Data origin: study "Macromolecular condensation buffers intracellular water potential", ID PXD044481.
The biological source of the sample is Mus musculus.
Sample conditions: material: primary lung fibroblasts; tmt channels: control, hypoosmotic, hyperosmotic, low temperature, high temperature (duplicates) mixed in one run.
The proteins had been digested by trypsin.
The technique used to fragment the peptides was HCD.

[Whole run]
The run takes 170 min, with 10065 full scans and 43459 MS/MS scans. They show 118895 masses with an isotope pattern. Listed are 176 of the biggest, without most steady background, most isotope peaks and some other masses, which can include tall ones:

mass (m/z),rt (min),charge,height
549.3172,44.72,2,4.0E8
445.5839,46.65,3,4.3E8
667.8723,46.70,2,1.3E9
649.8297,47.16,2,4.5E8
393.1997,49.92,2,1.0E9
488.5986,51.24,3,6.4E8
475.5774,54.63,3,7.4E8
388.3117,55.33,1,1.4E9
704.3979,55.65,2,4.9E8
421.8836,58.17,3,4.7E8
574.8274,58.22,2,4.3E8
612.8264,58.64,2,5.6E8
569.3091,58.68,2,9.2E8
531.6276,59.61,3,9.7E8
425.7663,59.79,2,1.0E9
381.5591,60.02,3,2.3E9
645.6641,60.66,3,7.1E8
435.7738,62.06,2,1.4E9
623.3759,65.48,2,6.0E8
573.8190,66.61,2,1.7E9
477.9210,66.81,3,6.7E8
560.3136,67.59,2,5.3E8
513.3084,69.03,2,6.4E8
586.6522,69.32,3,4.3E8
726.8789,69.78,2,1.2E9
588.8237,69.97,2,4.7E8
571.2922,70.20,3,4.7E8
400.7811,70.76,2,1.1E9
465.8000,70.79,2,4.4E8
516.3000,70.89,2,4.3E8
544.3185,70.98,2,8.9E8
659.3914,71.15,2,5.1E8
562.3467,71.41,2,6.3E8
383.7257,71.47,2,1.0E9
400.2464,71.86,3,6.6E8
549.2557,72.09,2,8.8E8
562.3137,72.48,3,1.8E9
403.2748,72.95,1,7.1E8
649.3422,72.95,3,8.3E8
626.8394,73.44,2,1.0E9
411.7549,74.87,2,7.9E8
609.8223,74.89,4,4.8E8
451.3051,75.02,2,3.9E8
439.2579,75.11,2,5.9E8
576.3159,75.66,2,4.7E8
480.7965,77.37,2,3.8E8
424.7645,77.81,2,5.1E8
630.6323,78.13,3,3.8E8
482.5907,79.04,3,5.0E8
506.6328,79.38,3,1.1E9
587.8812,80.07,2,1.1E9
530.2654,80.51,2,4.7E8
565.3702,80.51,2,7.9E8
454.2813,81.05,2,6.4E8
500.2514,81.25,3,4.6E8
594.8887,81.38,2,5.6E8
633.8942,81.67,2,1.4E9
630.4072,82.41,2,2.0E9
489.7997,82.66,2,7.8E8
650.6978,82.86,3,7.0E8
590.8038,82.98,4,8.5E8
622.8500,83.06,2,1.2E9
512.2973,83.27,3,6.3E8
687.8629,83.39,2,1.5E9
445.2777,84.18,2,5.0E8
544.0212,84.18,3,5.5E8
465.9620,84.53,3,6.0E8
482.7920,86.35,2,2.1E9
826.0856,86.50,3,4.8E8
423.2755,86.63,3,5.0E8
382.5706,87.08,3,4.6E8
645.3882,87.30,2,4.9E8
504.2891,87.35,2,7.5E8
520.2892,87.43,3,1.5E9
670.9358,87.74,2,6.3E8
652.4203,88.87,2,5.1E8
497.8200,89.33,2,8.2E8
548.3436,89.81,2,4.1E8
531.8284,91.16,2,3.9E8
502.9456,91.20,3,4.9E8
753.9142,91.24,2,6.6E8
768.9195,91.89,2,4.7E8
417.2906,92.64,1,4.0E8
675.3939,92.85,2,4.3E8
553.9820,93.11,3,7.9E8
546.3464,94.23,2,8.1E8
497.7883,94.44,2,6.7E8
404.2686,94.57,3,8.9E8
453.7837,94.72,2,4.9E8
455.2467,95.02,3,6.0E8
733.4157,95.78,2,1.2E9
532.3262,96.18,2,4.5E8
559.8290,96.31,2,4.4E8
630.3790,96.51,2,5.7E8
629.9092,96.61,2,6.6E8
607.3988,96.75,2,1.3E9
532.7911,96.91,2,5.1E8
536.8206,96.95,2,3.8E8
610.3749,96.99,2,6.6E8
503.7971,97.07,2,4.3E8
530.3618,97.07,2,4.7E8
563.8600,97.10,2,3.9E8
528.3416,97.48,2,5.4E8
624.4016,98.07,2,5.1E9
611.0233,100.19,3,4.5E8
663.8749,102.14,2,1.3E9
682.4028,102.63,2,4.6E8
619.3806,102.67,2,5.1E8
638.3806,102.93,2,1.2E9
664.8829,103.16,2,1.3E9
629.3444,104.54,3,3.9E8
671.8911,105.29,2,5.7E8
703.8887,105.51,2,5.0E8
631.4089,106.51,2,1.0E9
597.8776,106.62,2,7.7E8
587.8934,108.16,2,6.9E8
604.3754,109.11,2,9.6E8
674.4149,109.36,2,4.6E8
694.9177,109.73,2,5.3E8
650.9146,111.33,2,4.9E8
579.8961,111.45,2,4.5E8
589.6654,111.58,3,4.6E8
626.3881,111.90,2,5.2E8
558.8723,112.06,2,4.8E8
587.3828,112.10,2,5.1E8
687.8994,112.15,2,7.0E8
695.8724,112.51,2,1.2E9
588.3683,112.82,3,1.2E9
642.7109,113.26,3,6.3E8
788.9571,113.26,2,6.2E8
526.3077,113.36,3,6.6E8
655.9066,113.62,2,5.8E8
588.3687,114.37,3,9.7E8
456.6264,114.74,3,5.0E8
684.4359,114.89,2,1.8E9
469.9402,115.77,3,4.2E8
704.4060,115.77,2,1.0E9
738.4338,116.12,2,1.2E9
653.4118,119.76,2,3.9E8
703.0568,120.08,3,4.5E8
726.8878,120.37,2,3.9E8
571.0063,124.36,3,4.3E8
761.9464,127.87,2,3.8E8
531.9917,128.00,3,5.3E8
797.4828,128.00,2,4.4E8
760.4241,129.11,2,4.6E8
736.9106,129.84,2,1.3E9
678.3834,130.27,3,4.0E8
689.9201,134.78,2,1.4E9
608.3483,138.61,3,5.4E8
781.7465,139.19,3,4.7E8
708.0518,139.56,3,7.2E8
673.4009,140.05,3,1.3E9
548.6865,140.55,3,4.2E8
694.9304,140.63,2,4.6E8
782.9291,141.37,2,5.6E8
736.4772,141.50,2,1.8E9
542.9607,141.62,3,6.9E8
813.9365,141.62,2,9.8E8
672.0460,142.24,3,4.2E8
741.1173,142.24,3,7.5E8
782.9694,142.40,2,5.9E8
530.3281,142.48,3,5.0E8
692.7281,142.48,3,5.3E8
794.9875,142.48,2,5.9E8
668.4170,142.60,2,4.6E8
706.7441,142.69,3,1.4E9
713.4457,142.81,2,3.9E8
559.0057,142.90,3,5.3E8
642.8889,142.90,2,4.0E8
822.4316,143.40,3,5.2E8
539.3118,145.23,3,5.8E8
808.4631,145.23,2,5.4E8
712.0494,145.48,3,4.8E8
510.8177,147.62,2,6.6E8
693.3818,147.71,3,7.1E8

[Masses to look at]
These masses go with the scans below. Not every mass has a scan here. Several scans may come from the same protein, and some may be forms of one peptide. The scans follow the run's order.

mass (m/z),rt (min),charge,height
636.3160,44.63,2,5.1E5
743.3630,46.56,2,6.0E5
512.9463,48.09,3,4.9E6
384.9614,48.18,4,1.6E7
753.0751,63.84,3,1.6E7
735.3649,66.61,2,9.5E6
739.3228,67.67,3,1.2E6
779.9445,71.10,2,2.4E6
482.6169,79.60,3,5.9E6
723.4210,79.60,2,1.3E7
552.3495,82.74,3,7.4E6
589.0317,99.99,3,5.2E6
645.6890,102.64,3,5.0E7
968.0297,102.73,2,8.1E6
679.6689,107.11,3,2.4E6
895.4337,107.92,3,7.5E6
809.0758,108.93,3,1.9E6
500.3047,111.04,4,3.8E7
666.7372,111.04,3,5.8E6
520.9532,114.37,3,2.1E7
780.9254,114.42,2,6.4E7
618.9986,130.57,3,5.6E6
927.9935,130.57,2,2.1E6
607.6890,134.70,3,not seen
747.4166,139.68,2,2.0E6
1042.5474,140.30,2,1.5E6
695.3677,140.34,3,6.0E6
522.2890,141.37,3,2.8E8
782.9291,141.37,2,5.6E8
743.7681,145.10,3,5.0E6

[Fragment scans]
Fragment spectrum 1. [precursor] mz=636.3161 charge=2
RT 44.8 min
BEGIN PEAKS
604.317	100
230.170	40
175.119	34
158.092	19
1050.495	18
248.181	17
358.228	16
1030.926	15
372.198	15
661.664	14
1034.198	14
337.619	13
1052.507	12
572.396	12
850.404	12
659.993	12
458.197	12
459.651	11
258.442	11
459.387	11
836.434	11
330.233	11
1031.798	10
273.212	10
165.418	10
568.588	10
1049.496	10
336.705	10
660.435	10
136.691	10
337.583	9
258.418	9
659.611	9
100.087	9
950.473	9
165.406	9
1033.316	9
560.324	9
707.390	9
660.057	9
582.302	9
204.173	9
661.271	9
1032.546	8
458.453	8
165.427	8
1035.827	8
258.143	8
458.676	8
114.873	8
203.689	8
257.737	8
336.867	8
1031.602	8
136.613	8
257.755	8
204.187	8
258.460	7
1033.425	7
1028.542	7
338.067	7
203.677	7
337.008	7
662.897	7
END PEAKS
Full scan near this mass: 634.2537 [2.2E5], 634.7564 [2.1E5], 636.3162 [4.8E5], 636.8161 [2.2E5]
Putative peptide: (+229.16)-QTTFEGGM(+15.99)R 90%
Labelled peaks:
* 604.32 = prec-CH4SO++
* 230.17 = intact tag
* 175.12 = y1
* 158.09 = y1-NH3
* 358.23 = b1
* 372.20 = y4-CH4SO
* 850.40 = y8-CH4SO
* 836.43 = b5
* 330.23 = a1
* 950.47 = b7
* 560.32 = b3
* 707.39 = b4

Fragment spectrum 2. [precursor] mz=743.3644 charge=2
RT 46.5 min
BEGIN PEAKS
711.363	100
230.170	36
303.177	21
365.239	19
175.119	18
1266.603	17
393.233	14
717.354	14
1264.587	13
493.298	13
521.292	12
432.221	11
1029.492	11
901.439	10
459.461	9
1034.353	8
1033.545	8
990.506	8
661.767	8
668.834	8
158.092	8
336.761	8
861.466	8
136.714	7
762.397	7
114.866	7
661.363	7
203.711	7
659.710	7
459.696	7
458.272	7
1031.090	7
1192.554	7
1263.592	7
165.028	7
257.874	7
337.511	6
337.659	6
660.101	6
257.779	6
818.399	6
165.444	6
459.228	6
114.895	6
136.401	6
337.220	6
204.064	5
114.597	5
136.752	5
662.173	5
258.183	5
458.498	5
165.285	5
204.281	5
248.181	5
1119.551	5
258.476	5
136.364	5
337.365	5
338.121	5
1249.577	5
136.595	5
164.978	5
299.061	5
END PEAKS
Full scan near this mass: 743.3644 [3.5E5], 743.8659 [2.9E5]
Putative peptide: (+229.16)-YQM(+15.99)TGVEEGAR 99%
Labelled peaks:
* 711.36 = prec-CH4SO++
* 230.17 = intact tag
* 303.18 = y3
* 365.24 = a1
* 175.12 = y1
* 393.23 = b1
* 717.35 = y7
* 493.30 = a2
* 521.29 = b2
* 432.22 = y4
* 1029.49 = y10-CH4SO
* 901.44 = y9-CH4SO
* 990.51 = b7-CH4SO
* 158.09 = y1-NH3
* 861.47 = b6-CH4SO
* 762.40 = b5-CH4SO
* 818.40 = y8
* 1119.55 = b8-CH4SO

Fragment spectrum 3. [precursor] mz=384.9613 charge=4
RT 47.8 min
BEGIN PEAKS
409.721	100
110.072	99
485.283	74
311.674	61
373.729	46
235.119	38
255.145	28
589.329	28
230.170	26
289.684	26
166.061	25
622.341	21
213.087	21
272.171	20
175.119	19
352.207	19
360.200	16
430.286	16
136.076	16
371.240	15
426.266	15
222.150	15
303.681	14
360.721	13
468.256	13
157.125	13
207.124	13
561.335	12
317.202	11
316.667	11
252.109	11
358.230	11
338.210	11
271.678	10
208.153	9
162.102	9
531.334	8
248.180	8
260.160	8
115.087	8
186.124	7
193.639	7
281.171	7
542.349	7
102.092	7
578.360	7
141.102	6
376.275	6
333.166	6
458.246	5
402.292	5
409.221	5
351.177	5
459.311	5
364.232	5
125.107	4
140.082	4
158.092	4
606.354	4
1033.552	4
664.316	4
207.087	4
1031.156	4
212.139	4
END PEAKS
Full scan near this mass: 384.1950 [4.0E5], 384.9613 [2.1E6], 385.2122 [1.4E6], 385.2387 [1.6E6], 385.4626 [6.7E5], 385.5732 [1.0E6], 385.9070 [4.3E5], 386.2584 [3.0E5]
Putative peptide: (+229.16)-RGYPDPHNVPR 99%
Labelled peaks:
* 409.72 = b5++
* 110.07 = immonium H
* 485.28 = y4
* 311.67 = y5++
* 235.12 = PH internal
* 255.15 = y2-NH3
* 589.33 = b3-NH3
* 230.17 = intact tag
* 622.34 = y5
* 213.09 = PD internal
* 272.17 = y2
* 175.12 = y1
* 352.21 = b4++
* 360.20 = y6++
* 136.08 = immonium Y
* 371.24 = y3
* 426.27 = b2-NH3
* 222.15 = b2++
* 303.68 = b3++
* 468.26 = y4-NH3
* 207.12 = PH-CO internal
* 252.11 = HN internal
* 186.12 = y3++
* 193.64 = b1++
* 578.36 = a3
* 458.25 = b6++
* 351.18 = HNV internal
* 158.09 = y1-NH3
* 606.35 = b3

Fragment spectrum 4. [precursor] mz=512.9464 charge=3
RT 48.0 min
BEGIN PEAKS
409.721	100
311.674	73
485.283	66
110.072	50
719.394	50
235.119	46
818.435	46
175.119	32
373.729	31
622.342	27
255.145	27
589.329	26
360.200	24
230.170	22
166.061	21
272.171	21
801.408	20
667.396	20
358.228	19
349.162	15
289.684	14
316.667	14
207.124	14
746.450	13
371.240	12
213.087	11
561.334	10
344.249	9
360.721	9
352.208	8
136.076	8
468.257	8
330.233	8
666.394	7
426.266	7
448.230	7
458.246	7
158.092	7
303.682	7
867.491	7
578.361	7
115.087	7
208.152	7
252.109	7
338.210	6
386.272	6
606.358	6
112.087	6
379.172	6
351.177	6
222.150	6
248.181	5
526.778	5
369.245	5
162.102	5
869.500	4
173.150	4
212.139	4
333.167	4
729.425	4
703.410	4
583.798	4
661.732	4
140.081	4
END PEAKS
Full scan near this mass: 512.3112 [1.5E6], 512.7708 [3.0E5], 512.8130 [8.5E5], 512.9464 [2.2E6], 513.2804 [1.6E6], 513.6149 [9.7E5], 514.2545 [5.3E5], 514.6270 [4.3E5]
The same neutral mass as scan 3, in a different charge state and at about the same time. The peaks in common include that scan's b6++, y1, y2, y3, y4, y5, y5++ and y6++.
Putative peptide: (+229.16)-RGYPDPHNVPR 99%
Labelled peaks:
* 409.72 = b5++
* 311.67 = y5++
* 485.28 = y4
* 110.07 = immonium H
* 719.39 = y6
* 235.12 = PH internal
* 818.44 = b5
* 175.12 = y1
* 622.34 = y5
* 255.15 = y2-NH3
* 589.33 = b3-NH3
* 360.20 = y6++
* 230.17 = intact tag
* 272.17 = y2
* 801.41 = b5-NH3
* 349.16 = PHN internal
* 207.12 = PH-CO internal
* 371.24 = y3
* 213.09 = PD internal
* 352.21 = b4++
* 136.08 = immonium Y
* 468.26 = y4-NH3
* 426.27 = b2-NH3
* 448.23 = PHNV internal
* 458.25 = b6++
* 158.09 = y1-NH3
* 303.68 = b3++
* 578.36 = a3
* 252.11 = HN internal
* 386.27 = b1
* 606.36 = b3
* 112.09 = immonium R-NH3
* 351.18 = HNV internal
* 222.15 = b2++
* 526.78 = b7++
* 703.41 = b4
* 583.80 = b8++

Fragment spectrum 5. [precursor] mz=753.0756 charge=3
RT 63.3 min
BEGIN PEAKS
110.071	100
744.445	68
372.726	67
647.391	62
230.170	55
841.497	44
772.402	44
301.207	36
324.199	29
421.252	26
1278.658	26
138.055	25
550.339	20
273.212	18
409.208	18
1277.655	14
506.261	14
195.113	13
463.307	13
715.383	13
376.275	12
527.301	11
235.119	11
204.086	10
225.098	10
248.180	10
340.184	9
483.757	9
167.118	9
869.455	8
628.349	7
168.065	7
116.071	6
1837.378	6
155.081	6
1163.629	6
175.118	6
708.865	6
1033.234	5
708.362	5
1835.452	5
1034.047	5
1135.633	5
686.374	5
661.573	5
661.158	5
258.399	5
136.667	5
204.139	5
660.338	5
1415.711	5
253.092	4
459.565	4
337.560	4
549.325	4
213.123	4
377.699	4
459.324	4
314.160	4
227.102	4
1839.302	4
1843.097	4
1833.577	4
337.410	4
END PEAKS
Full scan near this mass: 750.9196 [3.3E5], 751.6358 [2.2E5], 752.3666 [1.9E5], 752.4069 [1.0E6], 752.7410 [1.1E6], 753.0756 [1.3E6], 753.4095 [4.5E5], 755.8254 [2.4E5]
Putative peptide: no reliable match

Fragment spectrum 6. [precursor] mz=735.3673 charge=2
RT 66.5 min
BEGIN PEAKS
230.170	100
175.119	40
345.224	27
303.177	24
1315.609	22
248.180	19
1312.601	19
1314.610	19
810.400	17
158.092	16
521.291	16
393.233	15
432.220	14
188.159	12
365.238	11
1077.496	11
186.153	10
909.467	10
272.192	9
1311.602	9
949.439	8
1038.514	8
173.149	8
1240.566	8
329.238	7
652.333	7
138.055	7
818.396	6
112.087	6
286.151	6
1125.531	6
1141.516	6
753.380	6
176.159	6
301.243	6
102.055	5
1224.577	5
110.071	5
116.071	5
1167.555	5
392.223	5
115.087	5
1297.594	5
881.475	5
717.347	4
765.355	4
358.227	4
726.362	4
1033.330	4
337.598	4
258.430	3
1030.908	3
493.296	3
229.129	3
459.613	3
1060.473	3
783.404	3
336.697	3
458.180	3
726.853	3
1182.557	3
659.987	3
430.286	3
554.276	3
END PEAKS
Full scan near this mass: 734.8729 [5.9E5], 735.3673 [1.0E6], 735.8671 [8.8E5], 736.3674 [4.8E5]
Against scan 2, the neutral mass is about 15.99 Da lighter. The peaks in common include that scan's b1, b2, y1, y3, y4, y7 and y8.
Putative peptide: (+229.16)-YQMTGVEEGAR 99%
Labelled peaks:
* 230.17 = intact tag
* 175.12 = y1
* 303.18 = y3
* 810.40 = b5
* 158.09 = y1-NH3
* 521.29 = b2
* 393.23 = b1
* 432.22 = y4
* 365.24 = a1
* 1077.50 = y10
* 909.47 = b6
* 949.44 = y9
* 1038.51 = b7
* 652.33 = b3
* 818.40 = y8
* 112.09 = immonium R-NH3
* 286.15 = y3-NH3
* 753.38 = b4
* 102.06 = immonium E
* 1224.58 = b9
* 1167.56 = b8
* 881.48 = a6
* 717.35 = y7
* 726.36 = prec-H2O++
* 493.30 = a2
* 229.13 = y2-NH3
* 1060.47 = y10-NH3
* 726.85 = prec-NH3++

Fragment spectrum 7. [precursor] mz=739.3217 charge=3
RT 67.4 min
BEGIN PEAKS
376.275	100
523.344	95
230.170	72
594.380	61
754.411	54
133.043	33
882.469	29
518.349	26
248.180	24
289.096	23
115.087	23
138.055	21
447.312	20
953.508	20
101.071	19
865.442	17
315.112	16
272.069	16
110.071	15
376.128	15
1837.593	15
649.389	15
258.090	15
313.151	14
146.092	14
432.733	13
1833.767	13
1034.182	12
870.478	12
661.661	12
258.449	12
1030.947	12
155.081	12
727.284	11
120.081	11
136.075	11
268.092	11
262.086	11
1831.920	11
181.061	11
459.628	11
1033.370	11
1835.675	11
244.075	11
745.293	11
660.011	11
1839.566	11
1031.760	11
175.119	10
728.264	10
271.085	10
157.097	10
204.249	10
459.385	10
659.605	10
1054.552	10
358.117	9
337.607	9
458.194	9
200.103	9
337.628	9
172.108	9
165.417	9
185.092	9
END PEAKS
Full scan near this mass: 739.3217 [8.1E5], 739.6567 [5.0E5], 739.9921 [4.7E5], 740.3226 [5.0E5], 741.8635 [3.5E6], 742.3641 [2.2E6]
Putative peptide: QC(+57.02)SPSQGPC(+57.02)C(+57.02)TAQC(+57.02)AFK(+229.16) 99%
Labelled peaks:
* 376.28 = y1
* 523.34 = y2
* 230.17 = intact tag
* 594.38 = y3
* 754.41 = y4
* 133.04 = immonium C(cam)
* 882.47 = y5
* 289.10 = b2
* 953.51 = y6
* 101.07 = a1
* 865.44 = y5-NH3
* 315.11 = GPC(+57.02) internal
* 272.07 = b2-NH3
* 376.13 = b3
* 258.09 = PC(+57.02) internal
* 313.15 = PSQ internal
* 155.08 = GP internal
* 727.28 = b7-H2O
* 120.08 = immonium F
* 262.09 = C(+57.02)T internal
* 244.08 = C(+57.02)T-H2O internal
* 745.29 = b7
* 728.26 = b7-NH3
* 271.09 = b2-H2O
* 157.10 = SP-CO internal
* 1054.55 = y7
* 358.12 = b3-H2O
* 200.10 = AQ internal
* 172.11 = AQ-CO internal
* 185.09 = SP internal

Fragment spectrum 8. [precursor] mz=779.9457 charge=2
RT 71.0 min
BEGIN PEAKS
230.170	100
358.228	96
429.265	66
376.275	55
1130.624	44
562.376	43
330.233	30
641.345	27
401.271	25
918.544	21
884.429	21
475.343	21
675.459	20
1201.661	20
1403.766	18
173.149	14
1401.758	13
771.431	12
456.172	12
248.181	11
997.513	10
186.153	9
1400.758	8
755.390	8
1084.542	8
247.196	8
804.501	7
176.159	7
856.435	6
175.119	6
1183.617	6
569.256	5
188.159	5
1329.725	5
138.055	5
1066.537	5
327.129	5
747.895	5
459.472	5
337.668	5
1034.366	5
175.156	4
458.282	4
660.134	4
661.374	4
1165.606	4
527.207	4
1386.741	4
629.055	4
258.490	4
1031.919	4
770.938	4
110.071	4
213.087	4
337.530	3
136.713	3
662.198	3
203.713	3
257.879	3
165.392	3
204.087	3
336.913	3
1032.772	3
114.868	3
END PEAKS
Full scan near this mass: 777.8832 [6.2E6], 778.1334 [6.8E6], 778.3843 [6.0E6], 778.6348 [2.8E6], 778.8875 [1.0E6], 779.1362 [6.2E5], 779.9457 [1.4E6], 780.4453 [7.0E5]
Putative peptide: (+229.16)-QAPDNEISVK(+229.16) 99%
Labelled peaks:
* 230.17 = intact tag
* 358.23 = b1
* 429.27 = b2
* 376.28 = y1
* 1130.62 = y8
* 562.38 = y3
* 330.23 = a1
* 641.35 = b4
* 401.27 = a2
* 918.54 = y6
* 884.43 = b6
* 475.34 = y2
* 675.46 = y4
* 1201.66 = y9
* 771.43 = prec-NH3++
* 456.17 = PDNE internal
* 997.51 = b7
* 755.39 = b5
* 1084.54 = b8
* 804.50 = y5
* 856.44 = a6
* 1183.62 = b9
* 569.26 = PDNEI internal
* 1066.54 = b8-H2O
* 327.13 = PDN internal
* 1165.61 = b9-H2O
* 770.94 = prec-H2O++
* 213.09 = PD internal

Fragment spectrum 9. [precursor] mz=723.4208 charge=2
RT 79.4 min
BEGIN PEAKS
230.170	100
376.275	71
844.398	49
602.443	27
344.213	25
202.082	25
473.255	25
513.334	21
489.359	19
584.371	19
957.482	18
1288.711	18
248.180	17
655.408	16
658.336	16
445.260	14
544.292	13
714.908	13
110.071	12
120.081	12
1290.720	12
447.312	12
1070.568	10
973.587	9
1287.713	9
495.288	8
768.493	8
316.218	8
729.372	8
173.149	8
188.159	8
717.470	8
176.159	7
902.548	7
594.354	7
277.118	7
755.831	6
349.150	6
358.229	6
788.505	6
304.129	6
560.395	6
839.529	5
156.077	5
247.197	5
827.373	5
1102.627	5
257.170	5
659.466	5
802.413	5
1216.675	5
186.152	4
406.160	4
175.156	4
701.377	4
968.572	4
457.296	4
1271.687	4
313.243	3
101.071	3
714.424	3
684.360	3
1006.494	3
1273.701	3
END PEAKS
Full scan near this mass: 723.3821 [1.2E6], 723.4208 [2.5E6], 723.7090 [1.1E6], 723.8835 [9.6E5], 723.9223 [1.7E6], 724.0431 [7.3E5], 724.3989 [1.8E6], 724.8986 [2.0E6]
Putative peptide: (+229.16)-NEANADILK(+229.16) 99%
Labelled peaks:
* 230.17 = intact tag
* 376.28 = y1
* 844.40 = b6
* 602.44 = y3
* 344.21 = b1
* 473.26 = b2
* 489.36 = y2
* 957.48 = b7
* 658.34 = b4
* 445.26 = a2
* 544.29 = b3
* 714.91 = prec-NH3++
* 1070.57 = b8
* 973.59 = y7
* 316.22 = a1
* 729.37 = b5
* 717.47 = y4
* 902.55 = y6
* 788.51 = y5
* 827.37 = b6-NH3
* 1102.63 = y8
* 701.38 = a5

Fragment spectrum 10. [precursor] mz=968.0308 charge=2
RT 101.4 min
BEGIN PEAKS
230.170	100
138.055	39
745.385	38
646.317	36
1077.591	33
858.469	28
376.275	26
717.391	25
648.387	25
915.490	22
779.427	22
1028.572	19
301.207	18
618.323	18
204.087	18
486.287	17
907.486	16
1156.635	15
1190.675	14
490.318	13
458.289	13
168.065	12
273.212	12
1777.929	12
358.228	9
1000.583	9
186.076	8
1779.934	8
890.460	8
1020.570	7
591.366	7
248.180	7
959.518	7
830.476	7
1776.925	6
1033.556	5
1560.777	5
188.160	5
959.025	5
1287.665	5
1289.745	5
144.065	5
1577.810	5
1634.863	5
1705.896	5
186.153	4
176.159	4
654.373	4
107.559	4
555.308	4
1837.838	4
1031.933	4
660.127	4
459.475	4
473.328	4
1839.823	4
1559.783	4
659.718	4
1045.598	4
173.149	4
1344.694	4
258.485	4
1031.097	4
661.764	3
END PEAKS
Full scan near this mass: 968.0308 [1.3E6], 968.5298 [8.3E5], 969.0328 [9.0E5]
Putative peptide: (+229.16)-AGQC(+57.02)VIGLQMGTNK(+229.16) 99%
Labelled peaks:
* 230.17 = intact tag
* 745.39 = b5
* 646.32 = b4
* 1077.59 = y8
* 858.47 = b6
* 376.28 = y1
* 717.39 = a5
* 648.39 = y4
* 915.49 = b7
* 779.43 = y5
* 1028.57 = b8
* 301.21 = b1
* 618.32 = a4
* 486.29 = b3
* 907.49 = y6
* 1156.64 = b9
* 1190.68 = y9
* 490.32 = y2
* 458.29 = a3
* 273.21 = a1
* 358.23 = b2
* 1000.58 = a8
* 890.46 = y6-NH3
* 1020.57 = y7
* 591.37 = y3
* 959.52 = prec-NH3++
* 830.48 = a6
* 1560.78 = b13 13C
* 959.03 = prec-H2O++
* 1287.67 = b10
* 1289.75 = y10
* 1634.86 = y13
* 1559.78 = b13
* 1344.69 = b11

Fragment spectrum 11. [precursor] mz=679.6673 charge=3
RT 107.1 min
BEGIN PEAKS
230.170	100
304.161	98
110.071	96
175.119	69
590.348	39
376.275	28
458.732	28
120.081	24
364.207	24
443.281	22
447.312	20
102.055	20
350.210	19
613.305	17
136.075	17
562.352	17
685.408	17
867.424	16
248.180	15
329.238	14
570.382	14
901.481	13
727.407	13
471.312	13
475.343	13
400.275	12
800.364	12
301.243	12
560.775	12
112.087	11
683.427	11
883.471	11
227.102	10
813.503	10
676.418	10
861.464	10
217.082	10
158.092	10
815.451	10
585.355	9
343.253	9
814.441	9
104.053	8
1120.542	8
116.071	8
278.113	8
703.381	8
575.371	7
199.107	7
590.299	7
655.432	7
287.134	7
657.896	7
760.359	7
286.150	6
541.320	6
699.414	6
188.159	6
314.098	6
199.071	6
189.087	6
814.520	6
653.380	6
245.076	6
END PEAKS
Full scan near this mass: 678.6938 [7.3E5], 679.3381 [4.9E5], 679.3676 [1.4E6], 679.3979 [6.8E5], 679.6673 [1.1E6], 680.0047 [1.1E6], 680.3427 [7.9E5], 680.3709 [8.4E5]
Putative peptide: (+229.16)-VNFHMFDVGGQRDER selected as M+1 99%
Labelled peaks:
* 230.17 = intact tag
* 304.16 = y2
* 110.07 = immonium H
* 175.12 = y1
* 590.35 = b3
* 458.73 = y8++
* 120.08 = immonium F
* 364.21 = b4++
* 443.28 = b2
* 102.06 = immonium E
* 562.35 = a3
* 329.24 = b1
* 727.41 = b4
* 800.36 = y7-NH3
* 301.24 = a1
* 560.78 = b7++
* 112.09 = immonium R-NH3
* 217.08 = DE-CO internal
* 158.09 = y1-NH3
* 104.05 = immonium M
* 1120.54 = b7
* 287.13 = y2-NH3
* 286.15 = y2-H2O
* 699.41 = a4
* 245.08 = DE internal

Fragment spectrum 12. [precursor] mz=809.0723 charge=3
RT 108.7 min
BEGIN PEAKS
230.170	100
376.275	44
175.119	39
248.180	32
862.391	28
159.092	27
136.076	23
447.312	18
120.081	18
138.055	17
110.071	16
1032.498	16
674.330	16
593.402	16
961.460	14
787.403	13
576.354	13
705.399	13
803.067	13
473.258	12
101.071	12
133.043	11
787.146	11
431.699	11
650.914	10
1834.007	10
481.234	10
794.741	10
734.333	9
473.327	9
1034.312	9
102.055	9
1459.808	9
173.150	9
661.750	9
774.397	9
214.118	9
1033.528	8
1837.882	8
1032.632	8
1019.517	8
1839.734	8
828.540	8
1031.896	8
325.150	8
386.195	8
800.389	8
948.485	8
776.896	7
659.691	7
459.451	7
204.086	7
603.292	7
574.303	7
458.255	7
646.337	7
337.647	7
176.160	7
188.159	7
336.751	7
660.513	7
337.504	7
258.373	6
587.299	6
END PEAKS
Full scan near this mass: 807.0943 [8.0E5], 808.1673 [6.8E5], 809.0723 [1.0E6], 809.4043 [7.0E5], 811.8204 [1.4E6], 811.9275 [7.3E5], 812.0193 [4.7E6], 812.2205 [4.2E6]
Putative peptide: (+229.16)-AGDTC(+57.02)QVALNFANEEEAK(+229.16) 99%
Labelled peaks:
* 230.17 = intact tag
* 376.28 = y1
* 862.39 = b6
* 447.31 = y2
* 120.08 = immonium F
* 1032.50 = b8
* 961.46 = b7
* 576.35 = y3
* 705.40 = y4
* 803.07 = prec-H2O+++
* 473.26 = b3
* 101.07 = immonium Q
* 133.04 = immonium C(cam)
* 734.33 = b5
* 102.06 = immonium E
* 1019.52 = y7
* 948.49 = y6
* 574.30 = b4

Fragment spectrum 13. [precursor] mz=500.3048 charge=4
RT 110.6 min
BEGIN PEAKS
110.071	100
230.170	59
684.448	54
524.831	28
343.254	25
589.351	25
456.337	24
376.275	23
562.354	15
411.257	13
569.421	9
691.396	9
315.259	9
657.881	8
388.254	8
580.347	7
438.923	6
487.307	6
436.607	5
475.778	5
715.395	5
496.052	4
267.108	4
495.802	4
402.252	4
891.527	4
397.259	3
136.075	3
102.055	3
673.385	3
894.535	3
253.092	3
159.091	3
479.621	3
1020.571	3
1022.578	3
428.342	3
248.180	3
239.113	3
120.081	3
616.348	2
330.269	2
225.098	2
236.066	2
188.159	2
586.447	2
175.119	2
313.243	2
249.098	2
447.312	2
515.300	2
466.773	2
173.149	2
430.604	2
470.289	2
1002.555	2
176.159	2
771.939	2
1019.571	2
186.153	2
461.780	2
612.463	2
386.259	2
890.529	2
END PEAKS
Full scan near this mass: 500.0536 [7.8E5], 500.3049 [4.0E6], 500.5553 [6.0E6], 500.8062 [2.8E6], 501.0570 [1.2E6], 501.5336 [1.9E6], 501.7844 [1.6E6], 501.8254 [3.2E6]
Putative peptide: (+229.16)-IILDHEK(+229.16)EWK(+229.16) 99%
Labelled peaks:
* 110.07 = immonium H
* 230.17 = intact tag
* 684.45 = b4
* 524.83 = y4++
* 343.25 = b1
* 589.35 = y5++
* 456.34 = b2
* 376.28 = y1
* 562.35 = y2
* 411.26 = b5++
* 569.42 = b3
* 691.40 = y3
* 315.26 = a1
* 657.88 = y6++
* 580.35 = y5-H2O++
* 438.92 = y6+++
* 487.31 = EK(+229.16) internal
* 436.61 = b7+++
* 475.78 = b6++
* 715.40 = y7++
* 496.05 = prec-NH3++++
* 267.11 = HE internal
* 495.80 = prec-H2O++++
* 402.25 = b5-H2O++
* 102.06 = immonium E
* 673.39 = y3-H2O
* 253.09 = DH internal
* 159.09 = immonium W
* 479.62 = b8+++
* 428.34 = a2
* 239.11 = HE-CO internal
* 616.35 = EK(+229.16)E internal
* 225.10 = DH-CO internal
* 249.10 = HE-H2O internal
* 466.77 = b6-H2O++
* 771.94 = y8++

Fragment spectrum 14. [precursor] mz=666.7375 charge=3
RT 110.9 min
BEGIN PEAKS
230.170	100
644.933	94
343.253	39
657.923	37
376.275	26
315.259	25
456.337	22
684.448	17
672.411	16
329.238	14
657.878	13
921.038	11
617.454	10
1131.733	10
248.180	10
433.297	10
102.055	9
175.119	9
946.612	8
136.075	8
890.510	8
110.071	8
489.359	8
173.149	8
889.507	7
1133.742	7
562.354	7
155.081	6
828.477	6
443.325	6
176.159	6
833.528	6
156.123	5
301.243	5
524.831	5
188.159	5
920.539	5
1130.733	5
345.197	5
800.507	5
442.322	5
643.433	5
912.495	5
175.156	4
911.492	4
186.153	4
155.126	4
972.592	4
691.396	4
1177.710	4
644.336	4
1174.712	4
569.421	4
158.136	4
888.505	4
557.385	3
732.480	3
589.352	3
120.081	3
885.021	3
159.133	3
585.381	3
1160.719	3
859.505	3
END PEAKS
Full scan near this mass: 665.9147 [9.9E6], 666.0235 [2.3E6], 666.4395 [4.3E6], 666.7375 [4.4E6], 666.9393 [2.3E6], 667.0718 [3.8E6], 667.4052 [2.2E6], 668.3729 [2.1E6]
The same neutral mass as scan 13, in a different charge state and at about the same time. The peaks in common include that scan's b3, b4, y1, y2, y3, y4++, y5++ and y6++.
Putative peptide: (+229.16)-IILDHEK(+229.16)EWK(+229.16) 99%
Labelled peaks:
* 230.17 = intact tag
* 343.25 = b1
* 376.28 = y1
* 315.26 = a1
* 456.34 = b2
* 684.45 = b4
* 657.88 = y6++
* 102.06 = immonium E
* 110.07 = immonium H
* 562.35 = y2
* 828.48 = y9++
* 524.83 = y4++
* 691.40 = y3
* 569.42 = b3
* 589.35 = y5++

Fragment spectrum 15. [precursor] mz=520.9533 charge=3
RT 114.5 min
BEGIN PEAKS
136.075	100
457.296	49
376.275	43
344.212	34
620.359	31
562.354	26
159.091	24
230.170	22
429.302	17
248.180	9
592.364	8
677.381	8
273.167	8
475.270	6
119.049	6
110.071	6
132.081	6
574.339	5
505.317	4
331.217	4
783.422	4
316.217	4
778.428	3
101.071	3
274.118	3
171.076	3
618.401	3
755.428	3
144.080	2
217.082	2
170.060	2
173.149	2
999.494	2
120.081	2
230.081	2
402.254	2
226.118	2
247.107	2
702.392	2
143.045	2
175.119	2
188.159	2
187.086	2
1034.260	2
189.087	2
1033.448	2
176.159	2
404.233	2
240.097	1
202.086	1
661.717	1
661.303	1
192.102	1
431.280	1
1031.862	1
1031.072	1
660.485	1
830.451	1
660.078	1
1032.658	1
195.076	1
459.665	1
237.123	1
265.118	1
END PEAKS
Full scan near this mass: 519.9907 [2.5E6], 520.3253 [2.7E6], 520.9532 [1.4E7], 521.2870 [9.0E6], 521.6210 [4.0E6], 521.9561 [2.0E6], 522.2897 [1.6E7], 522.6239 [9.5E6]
Putative peptide: (+229.16)-NLYYTDWK(+229.16) 99%
Labelled peaks:
* 136.08 = immonium Y
* 457.30 = b2
* 376.28 = y1
* 344.21 = b1
* 620.36 = b3
* 562.35 = y2
* 159.09 = immonium W
* 230.17 = intact tag
* 429.30 = a2
* 592.36 = a3
* 677.38 = y3
* 273.17 = y2-NH3++
* 783.42 = b4
* 316.22 = a1
* 778.43 = y4
* 755.43 = a4
* 217.08 = TD internal
* 999.49 = b6
* 247.11 = YT-H2O internal
* 189.09 = TD-CO internal
* 237.12 = YT-CO internal
* 265.12 = YT internal

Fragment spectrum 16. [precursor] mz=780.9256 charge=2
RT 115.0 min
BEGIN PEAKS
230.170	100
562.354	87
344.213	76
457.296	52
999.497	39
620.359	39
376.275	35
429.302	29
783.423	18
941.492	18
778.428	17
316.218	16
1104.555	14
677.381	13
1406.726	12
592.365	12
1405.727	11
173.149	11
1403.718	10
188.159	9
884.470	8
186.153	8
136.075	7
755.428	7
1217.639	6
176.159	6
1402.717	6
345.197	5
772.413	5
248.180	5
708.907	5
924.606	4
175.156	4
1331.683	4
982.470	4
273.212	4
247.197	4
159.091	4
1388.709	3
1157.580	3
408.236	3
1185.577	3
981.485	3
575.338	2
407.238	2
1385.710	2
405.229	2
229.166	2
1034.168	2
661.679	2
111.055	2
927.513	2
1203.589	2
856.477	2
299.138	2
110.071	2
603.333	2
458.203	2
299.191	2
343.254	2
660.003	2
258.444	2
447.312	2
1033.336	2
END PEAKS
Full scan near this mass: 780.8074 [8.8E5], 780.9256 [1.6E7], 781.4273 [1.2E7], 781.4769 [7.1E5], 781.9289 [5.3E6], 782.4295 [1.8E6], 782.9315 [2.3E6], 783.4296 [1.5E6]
The same neutral mass as scan 15, at another charge and at about the same time. The peaks in common include scan 15's b2, b3, b4, b6, y1, y2, y3 and y4.
Putative peptide: (+229.16)-NLYYTDWK(+229.16) 99%
Labelled peaks:
* 230.17 = intact tag
* 562.35 = y2
* 344.21 = b1
* 457.30 = b2
* 999.50 = b6
* 620.36 = b3
* 376.28 = y1
* 429.30 = a2
* 783.42 = b4
* 941.49 = y5
* 778.43 = y4
* 316.22 = a1
* 1104.56 = y6
* 677.38 = y3
* 592.37 = a3
* 884.47 = b5
* 136.08 = immonium Y
* 755.43 = a4
* 1217.64 = y7
* 772.41 = prec-NH3++
* 982.47 = b6-NH3
* 159.09 = immonium W
* 1157.58 = a7
* 1185.58 = b7
* 981.49 = b6-H2O
* 856.48 = a5
* 603.33 = b3-NH3

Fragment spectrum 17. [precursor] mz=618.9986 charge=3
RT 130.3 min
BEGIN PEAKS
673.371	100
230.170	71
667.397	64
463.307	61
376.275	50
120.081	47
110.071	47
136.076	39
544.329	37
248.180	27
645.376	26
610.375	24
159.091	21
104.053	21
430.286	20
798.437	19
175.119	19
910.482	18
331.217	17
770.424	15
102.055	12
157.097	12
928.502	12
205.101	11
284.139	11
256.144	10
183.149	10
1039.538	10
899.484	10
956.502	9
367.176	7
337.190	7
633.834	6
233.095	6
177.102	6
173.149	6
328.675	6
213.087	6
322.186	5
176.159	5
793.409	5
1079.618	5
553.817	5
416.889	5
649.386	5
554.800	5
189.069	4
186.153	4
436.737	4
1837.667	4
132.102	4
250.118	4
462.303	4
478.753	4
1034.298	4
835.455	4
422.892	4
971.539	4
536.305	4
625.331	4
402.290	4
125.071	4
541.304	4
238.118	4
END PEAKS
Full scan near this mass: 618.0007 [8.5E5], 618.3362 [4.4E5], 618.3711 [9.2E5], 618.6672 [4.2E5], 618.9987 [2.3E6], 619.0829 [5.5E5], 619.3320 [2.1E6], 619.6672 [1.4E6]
Putative peptide: (+229.16)-TVNEPWTMGFSK(+229.16) 99%
Labelled peaks:
* 673.37 = b4
* 230.17 = intact tag
* 667.40 = y4
* 463.31 = y2
* 376.28 = y1
* 120.08 = immonium F
* 544.33 = b3
* 645.38 = a4
* 610.38 = y3
* 159.09 = immonium W
* 104.05 = immonium M
* 430.29 = b2
* 798.44 = y5
* 331.22 = b1
* 770.42 = b5
* 102.06 = immonium E
* 928.50 = a6
* 205.10 = TM-CO internal
* 284.14 = PW internal
* 256.14 = PW-CO internal
* 1039.54 = b7-H2O
* 899.48 = y6
* 956.50 = b6
* 233.10 = TM internal
* 649.39 = y4-H2O
* 189.07 = MG internal
* 402.29 = a2

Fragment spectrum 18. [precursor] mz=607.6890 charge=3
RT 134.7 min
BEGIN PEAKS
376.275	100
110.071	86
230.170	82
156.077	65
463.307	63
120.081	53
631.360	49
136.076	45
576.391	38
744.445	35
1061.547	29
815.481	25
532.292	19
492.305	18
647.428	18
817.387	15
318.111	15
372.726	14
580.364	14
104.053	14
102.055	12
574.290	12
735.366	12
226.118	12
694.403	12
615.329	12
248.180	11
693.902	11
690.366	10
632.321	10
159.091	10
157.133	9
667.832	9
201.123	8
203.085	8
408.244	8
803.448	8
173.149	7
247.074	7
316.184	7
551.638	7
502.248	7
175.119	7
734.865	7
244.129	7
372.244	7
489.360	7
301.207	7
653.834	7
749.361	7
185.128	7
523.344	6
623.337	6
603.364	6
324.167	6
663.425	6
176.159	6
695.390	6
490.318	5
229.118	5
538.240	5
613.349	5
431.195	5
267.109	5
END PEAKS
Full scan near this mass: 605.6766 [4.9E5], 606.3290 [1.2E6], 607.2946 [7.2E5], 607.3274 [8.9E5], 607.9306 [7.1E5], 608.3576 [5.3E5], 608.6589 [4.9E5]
Putative peptide: (+229.16)-TNSVIAMDLAISK(+229.16) 99%
Labelled peaks:
* 376.28 = y1
* 230.17 = intact tag
* 463.31 = y2
* 631.36 = b4
* 576.39 = y3
* 744.45 = b5
* 1061.55 = b8
* 815.48 = b6
* 532.29 = b3
* 647.43 = y4
* 318.11 = AMD internal
* 104.05 = immonium M
* 372.24 = y5-NH3++
* 603.36 = a4
* 613.35 = b4-H2O
* 431.20 = IAMD internal

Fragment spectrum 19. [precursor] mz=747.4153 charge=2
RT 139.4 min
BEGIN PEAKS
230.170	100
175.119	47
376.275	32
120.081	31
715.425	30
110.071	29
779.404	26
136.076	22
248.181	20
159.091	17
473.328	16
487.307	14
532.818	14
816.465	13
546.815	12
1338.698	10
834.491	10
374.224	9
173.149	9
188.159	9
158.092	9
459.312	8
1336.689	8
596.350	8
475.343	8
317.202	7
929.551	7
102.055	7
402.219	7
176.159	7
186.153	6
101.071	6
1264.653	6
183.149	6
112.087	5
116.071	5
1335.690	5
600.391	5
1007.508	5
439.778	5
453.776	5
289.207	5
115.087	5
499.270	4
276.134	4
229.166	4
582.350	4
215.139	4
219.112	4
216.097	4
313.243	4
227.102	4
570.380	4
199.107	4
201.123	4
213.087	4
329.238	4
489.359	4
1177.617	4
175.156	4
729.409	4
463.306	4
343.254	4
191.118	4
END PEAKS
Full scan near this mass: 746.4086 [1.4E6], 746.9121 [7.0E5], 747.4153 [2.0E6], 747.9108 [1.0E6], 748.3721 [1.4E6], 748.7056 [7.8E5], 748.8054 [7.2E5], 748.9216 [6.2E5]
Putative peptide: (+229.16)-SGIIDTLFQDR 90%
Labelled peaks:
* 230.17 = intact tag
* 175.12 = y1
* 120.08 = immonium F
* 715.43 = b5
* 779.40 = y6
* 487.31 = b3
* 816.47 = b6
* 374.22 = b2
* 158.09 = y1-NH3
* 459.31 = a3
* 317.20 = b1
* 929.55 = b7
* 101.07 = immonium Q
* 112.09 = immonium R-NH3
* 600.39 = b4
* 1007.51 = y8
* 289.21 = a1
* 1177.62 = y10

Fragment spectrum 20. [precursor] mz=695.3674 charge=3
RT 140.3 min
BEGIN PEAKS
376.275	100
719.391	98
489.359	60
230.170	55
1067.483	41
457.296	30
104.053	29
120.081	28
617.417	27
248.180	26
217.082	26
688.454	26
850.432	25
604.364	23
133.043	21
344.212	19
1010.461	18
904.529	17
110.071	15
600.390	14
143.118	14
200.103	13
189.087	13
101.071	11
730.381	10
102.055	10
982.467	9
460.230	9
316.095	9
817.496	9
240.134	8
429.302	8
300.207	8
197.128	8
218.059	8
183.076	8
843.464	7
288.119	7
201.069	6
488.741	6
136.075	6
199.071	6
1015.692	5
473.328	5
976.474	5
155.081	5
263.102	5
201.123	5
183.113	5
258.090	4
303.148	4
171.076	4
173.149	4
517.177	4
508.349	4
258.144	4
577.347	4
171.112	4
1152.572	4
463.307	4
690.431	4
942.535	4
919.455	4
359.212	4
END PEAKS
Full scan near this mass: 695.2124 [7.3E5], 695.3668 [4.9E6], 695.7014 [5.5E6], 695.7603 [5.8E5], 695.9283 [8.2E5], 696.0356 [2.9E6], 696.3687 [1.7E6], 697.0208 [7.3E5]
Putative peptide: (+229.16)-NLFDMC(+57.02)GISEAQLK(+229.16) 99%
Labelled peaks:
* 376.28 = y1
* 719.39 = b4
* 489.36 = y2
* 230.17 = intact tag
* 1067.48 = b7
* 457.30 = b2
* 104.05 = immonium M
* 120.08 = immonium F
* 617.42 = y3
* 217.08 = SE internal
* 688.45 = y4
* 850.43 = b5
* 604.36 = b3
* 133.04 = immonium C(cam)
* 344.21 = b1
* 1010.46 = b6
* 904.53 = y6
* 600.39 = y3-NH3
* 143.12 = GI-CO internal
* 200.10 = AQ internal
* 189.09 = SE-CO internal
* 101.07 = immonium Q
* 102.06 = immonium E
* 982.47 = a6
* 817.50 = y5
* 240.13 = GIS-H2O internal
* 429.30 = a2
* 218.06 = C(+57.02)G internal
* 288.12 = SEA internal
* 199.07 = SE-H2O internal
* 263.10 = FD internal
* 201.12 = IS internal
* 183.11 = IS-H2O internal
* 258.14 = GIS internal
* 171.11 = GI internal

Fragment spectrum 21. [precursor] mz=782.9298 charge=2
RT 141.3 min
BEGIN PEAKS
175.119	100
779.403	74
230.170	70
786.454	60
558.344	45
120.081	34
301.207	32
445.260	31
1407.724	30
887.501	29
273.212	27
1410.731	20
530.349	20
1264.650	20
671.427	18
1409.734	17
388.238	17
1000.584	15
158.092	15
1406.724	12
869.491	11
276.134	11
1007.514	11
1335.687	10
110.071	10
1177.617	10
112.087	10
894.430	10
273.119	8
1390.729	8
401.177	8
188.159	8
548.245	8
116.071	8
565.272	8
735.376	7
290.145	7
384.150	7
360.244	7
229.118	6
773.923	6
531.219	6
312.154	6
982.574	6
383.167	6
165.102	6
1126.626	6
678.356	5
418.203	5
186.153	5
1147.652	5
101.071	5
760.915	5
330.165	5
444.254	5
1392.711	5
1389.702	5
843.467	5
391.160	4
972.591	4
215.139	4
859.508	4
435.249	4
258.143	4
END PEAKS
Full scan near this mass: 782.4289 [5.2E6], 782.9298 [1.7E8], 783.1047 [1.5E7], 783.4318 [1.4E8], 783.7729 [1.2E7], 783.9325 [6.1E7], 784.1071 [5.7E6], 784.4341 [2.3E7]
Relative to scan 19, the neutral mass is about 71.03 Da heavier. Recurring here: that scan's y1, y6, y8 and y10. Moved by the same mass: scan 19's b1 to 388.24 (b2 here), b2 to 445.26 (b3 here), b3 to 558.34 (b4 here), b4 to 671.43 (b5 here), b5 to 786.45 (b6 here).
Putative peptide: (+229.16)-ASGIIDTLFQDR 99%
Labelled peaks:
* 175.12 = y1
* 779.40 = y6
* 230.17 = intact tag
* 786.45 = b6
* 558.34 = b4
* 120.08 = immonium F
* 301.21 = b1
* 445.26 = b3
* 887.50 = b7
* 273.21 = a1
* 530.35 = a4
* 1264.65 = y11
* 671.43 = b5
* 388.24 = b2
* 1000.58 = b8
* 158.09 = y1-NH3
* 869.49 = b7-H2O
* 276.13 = FQ internal
* 1007.51 = y8
* 1177.62 = y10
* 112.09 = immonium R-NH3
* 894.43 = y7
* 273.12 = y2-NH3
* 1390.73 = b11
* 401.18 = y3-NH3
* 548.25 = y4-NH3
* 565.27 = y4
* 290.15 = y2
* 360.24 = a2
* 229.12 = ID internal
* 773.92 = prec-H2O++
* 312.15 = IDT-H2O internal
* 982.57 = b8-H2O
* 678.36 = y5
* 418.20 = y3
* 1147.65 = b9
* 101.07 = immonium Q
* 330.17 = IDT internal
* 391.16 = FQD internal
* 972.59 = a8
* 215.14 = TL internal
* 859.51 = a7
* 258.14 = SGI internal

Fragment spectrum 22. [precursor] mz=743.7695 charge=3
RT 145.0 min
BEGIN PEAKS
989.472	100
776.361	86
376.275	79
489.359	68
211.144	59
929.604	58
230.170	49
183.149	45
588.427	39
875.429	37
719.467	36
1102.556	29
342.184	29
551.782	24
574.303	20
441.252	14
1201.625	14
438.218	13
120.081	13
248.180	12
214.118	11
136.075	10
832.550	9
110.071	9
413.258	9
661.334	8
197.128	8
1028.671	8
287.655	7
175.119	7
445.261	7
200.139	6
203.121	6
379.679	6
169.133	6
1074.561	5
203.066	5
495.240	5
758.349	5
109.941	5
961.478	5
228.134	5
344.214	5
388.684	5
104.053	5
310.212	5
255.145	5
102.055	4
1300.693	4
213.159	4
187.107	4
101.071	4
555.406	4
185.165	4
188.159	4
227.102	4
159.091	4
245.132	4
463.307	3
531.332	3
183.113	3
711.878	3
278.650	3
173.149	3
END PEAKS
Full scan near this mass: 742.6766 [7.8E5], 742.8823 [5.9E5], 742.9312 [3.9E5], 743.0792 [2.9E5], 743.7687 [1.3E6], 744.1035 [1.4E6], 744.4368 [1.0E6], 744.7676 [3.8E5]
Putative peptide: (+229.16)-NTESDVNLVVPLMVIK(+229.16) 99%
Labelled peaks:
* 989.47 = b7
* 776.36 = b5
* 376.28 = y1
* 489.36 = y2
* 211.14 = PL internal
* 929.60 = y6
* 230.17 = intact tag
* 183.15 = PL-CO internal
* 588.43 = y3
* 875.43 = b6
* 719.47 = y4
* 1102.56 = b8
* 342.18 = PLM internal
* 574.30 = b3
* 441.25 = VPLM internal
* 1201.63 = b9
* 214.12 = VN internal
* 832.55 = y5
* 661.33 = b4
* 197.13 = VP internal
* 1028.67 = y7
* 445.26 = b2
* 200.14 = NL-CO internal
* 169.13 = VP-CO internal
* 1074.56 = a8
* 203.07 = SD internal
* 758.35 = b5-H2O
* 961.48 = a7
* 228.13 = NL internal
* 344.21 = b1
* 104.05 = immonium M
* 310.21 = VPL internal
* 102.06 = immonium E
* 1300.69 = b10
* 213.16 = LV internal
* 185.17 = LV-CO internal
* 245.13 = LM internal

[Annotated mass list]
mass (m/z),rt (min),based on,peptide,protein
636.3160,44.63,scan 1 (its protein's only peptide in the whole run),(+229.16)-QTTFEGGM(+15.99)R,Galns (rests on one peptide)
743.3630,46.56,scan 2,(+229.16)-YQM(+15.99)TGVEEGAR,Adam10
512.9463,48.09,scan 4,(+229.16)-RGYPDPHNVPR,Nid1
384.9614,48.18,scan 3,(+229.16)-RGYPDPHNVPR,Nid1
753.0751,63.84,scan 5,unassigned,-
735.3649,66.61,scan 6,(+229.16)-YQMTGVEEGAR,Adam10
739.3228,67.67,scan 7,QC(+57.02)SPSQGPC(+57.02)C(+57.02)TAQC(+57.02)AFK(+229.16),Adam10
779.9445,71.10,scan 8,(+229.16)-QAPDNEISVK(+229.16),Lyar
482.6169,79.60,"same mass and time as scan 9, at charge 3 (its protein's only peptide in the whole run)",(+229.16)-NEANADILK(+229.16),Rell1 (rests on one peptide)
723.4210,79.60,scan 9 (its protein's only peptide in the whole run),(+229.16)-NEANADILK(+229.16),Rell1 (rests on one peptide)
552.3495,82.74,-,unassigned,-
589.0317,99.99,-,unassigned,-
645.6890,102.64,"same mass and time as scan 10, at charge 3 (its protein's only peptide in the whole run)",(+229.16)-AGQC(+57.02)VIGLQMGTNK(+229.16),Cnn2 (rests on one peptide)
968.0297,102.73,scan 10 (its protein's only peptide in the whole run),(+229.16)-AGQC(+57.02)VIGLQMGTNK(+229.16),Cnn2 (rests on one peptide)
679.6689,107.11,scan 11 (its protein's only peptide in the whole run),(+229.16)-VNFHMFDVGGQRDER selected as M+1,Gnas (or a close relative) (rests on one peptide)
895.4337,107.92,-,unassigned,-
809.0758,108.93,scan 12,(+229.16)-AGDTC(+57.02)QVALNFANEEEAK(+229.16),Wasl
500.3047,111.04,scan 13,(+229.16)-IILDHEK(+229.16)EWK(+229.16),Rars1
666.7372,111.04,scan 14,(+229.16)-IILDHEK(+229.16)EWK(+229.16),Rars1
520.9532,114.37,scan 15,(+229.16)-NLYYTDWK(+229.16),Nid1
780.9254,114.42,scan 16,(+229.16)-NLYYTDWK(+229.16),Nid1
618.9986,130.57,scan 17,(+229.16)-TVNEPWTMGFSK(+229.16),Cmtr1
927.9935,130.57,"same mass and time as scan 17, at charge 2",(+229.16)-TVNEPWTMGFSK(+229.16),Cmtr1
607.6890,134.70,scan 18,(+229.16)-TNSVIAMDLAISK(+229.16),Nid1
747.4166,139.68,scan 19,(+229.16)-SGIIDTLFQDR,Clu
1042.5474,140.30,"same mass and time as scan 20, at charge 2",(+229.16)-NLFDMC(+57.02)GISEAQLK(+229.16),Wasl
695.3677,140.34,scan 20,(+229.16)-NLFDMC(+57.02)GISEAQLK(+229.16),Wasl
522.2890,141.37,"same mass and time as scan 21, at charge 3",(+229.16)-ASGIIDTLFQDR,Clu
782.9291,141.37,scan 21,(+229.16)-ASGIIDTLFQDR,Clu
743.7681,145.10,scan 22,(+229.16)-NTESDVNLVVPLMVIK(+229.16),Cmtr1

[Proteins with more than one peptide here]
- Scans 2, 6 and 7: 2 peptides of Disintegrin and metalloproteinase domain-containing protein 10 (Adam10, O35598). These scans cover residues 185-195 and 503-519 of its 749 residues.
- Scans 3, 4, 15, 16 and 18: 3 peptides of Nidogen-1 (Nid1, P10493). These scans cover residues 318-328 and 1160-1180 of its 1245 residues.
- Scans 12 and 20: 2 peptides of Actin nucleation-promoting factor WASL (Wasl, Q91YD9). These scans cover residues 108-125 and 231-244 of its 501 residues.
- Scans 17 and 22: 2 peptides of Cap-specific mRNA (nucleoside-2'-O-)-methyltransferase 1 (Cmtr1, Q9DBC3). These scans cover residues 471-486 and 752-763 of its 837 residues.
- Scans 19 and 21: 2 peptides of Clusterin (Clu, Q06890). These scans cover residues 182-193 of its 448 residues.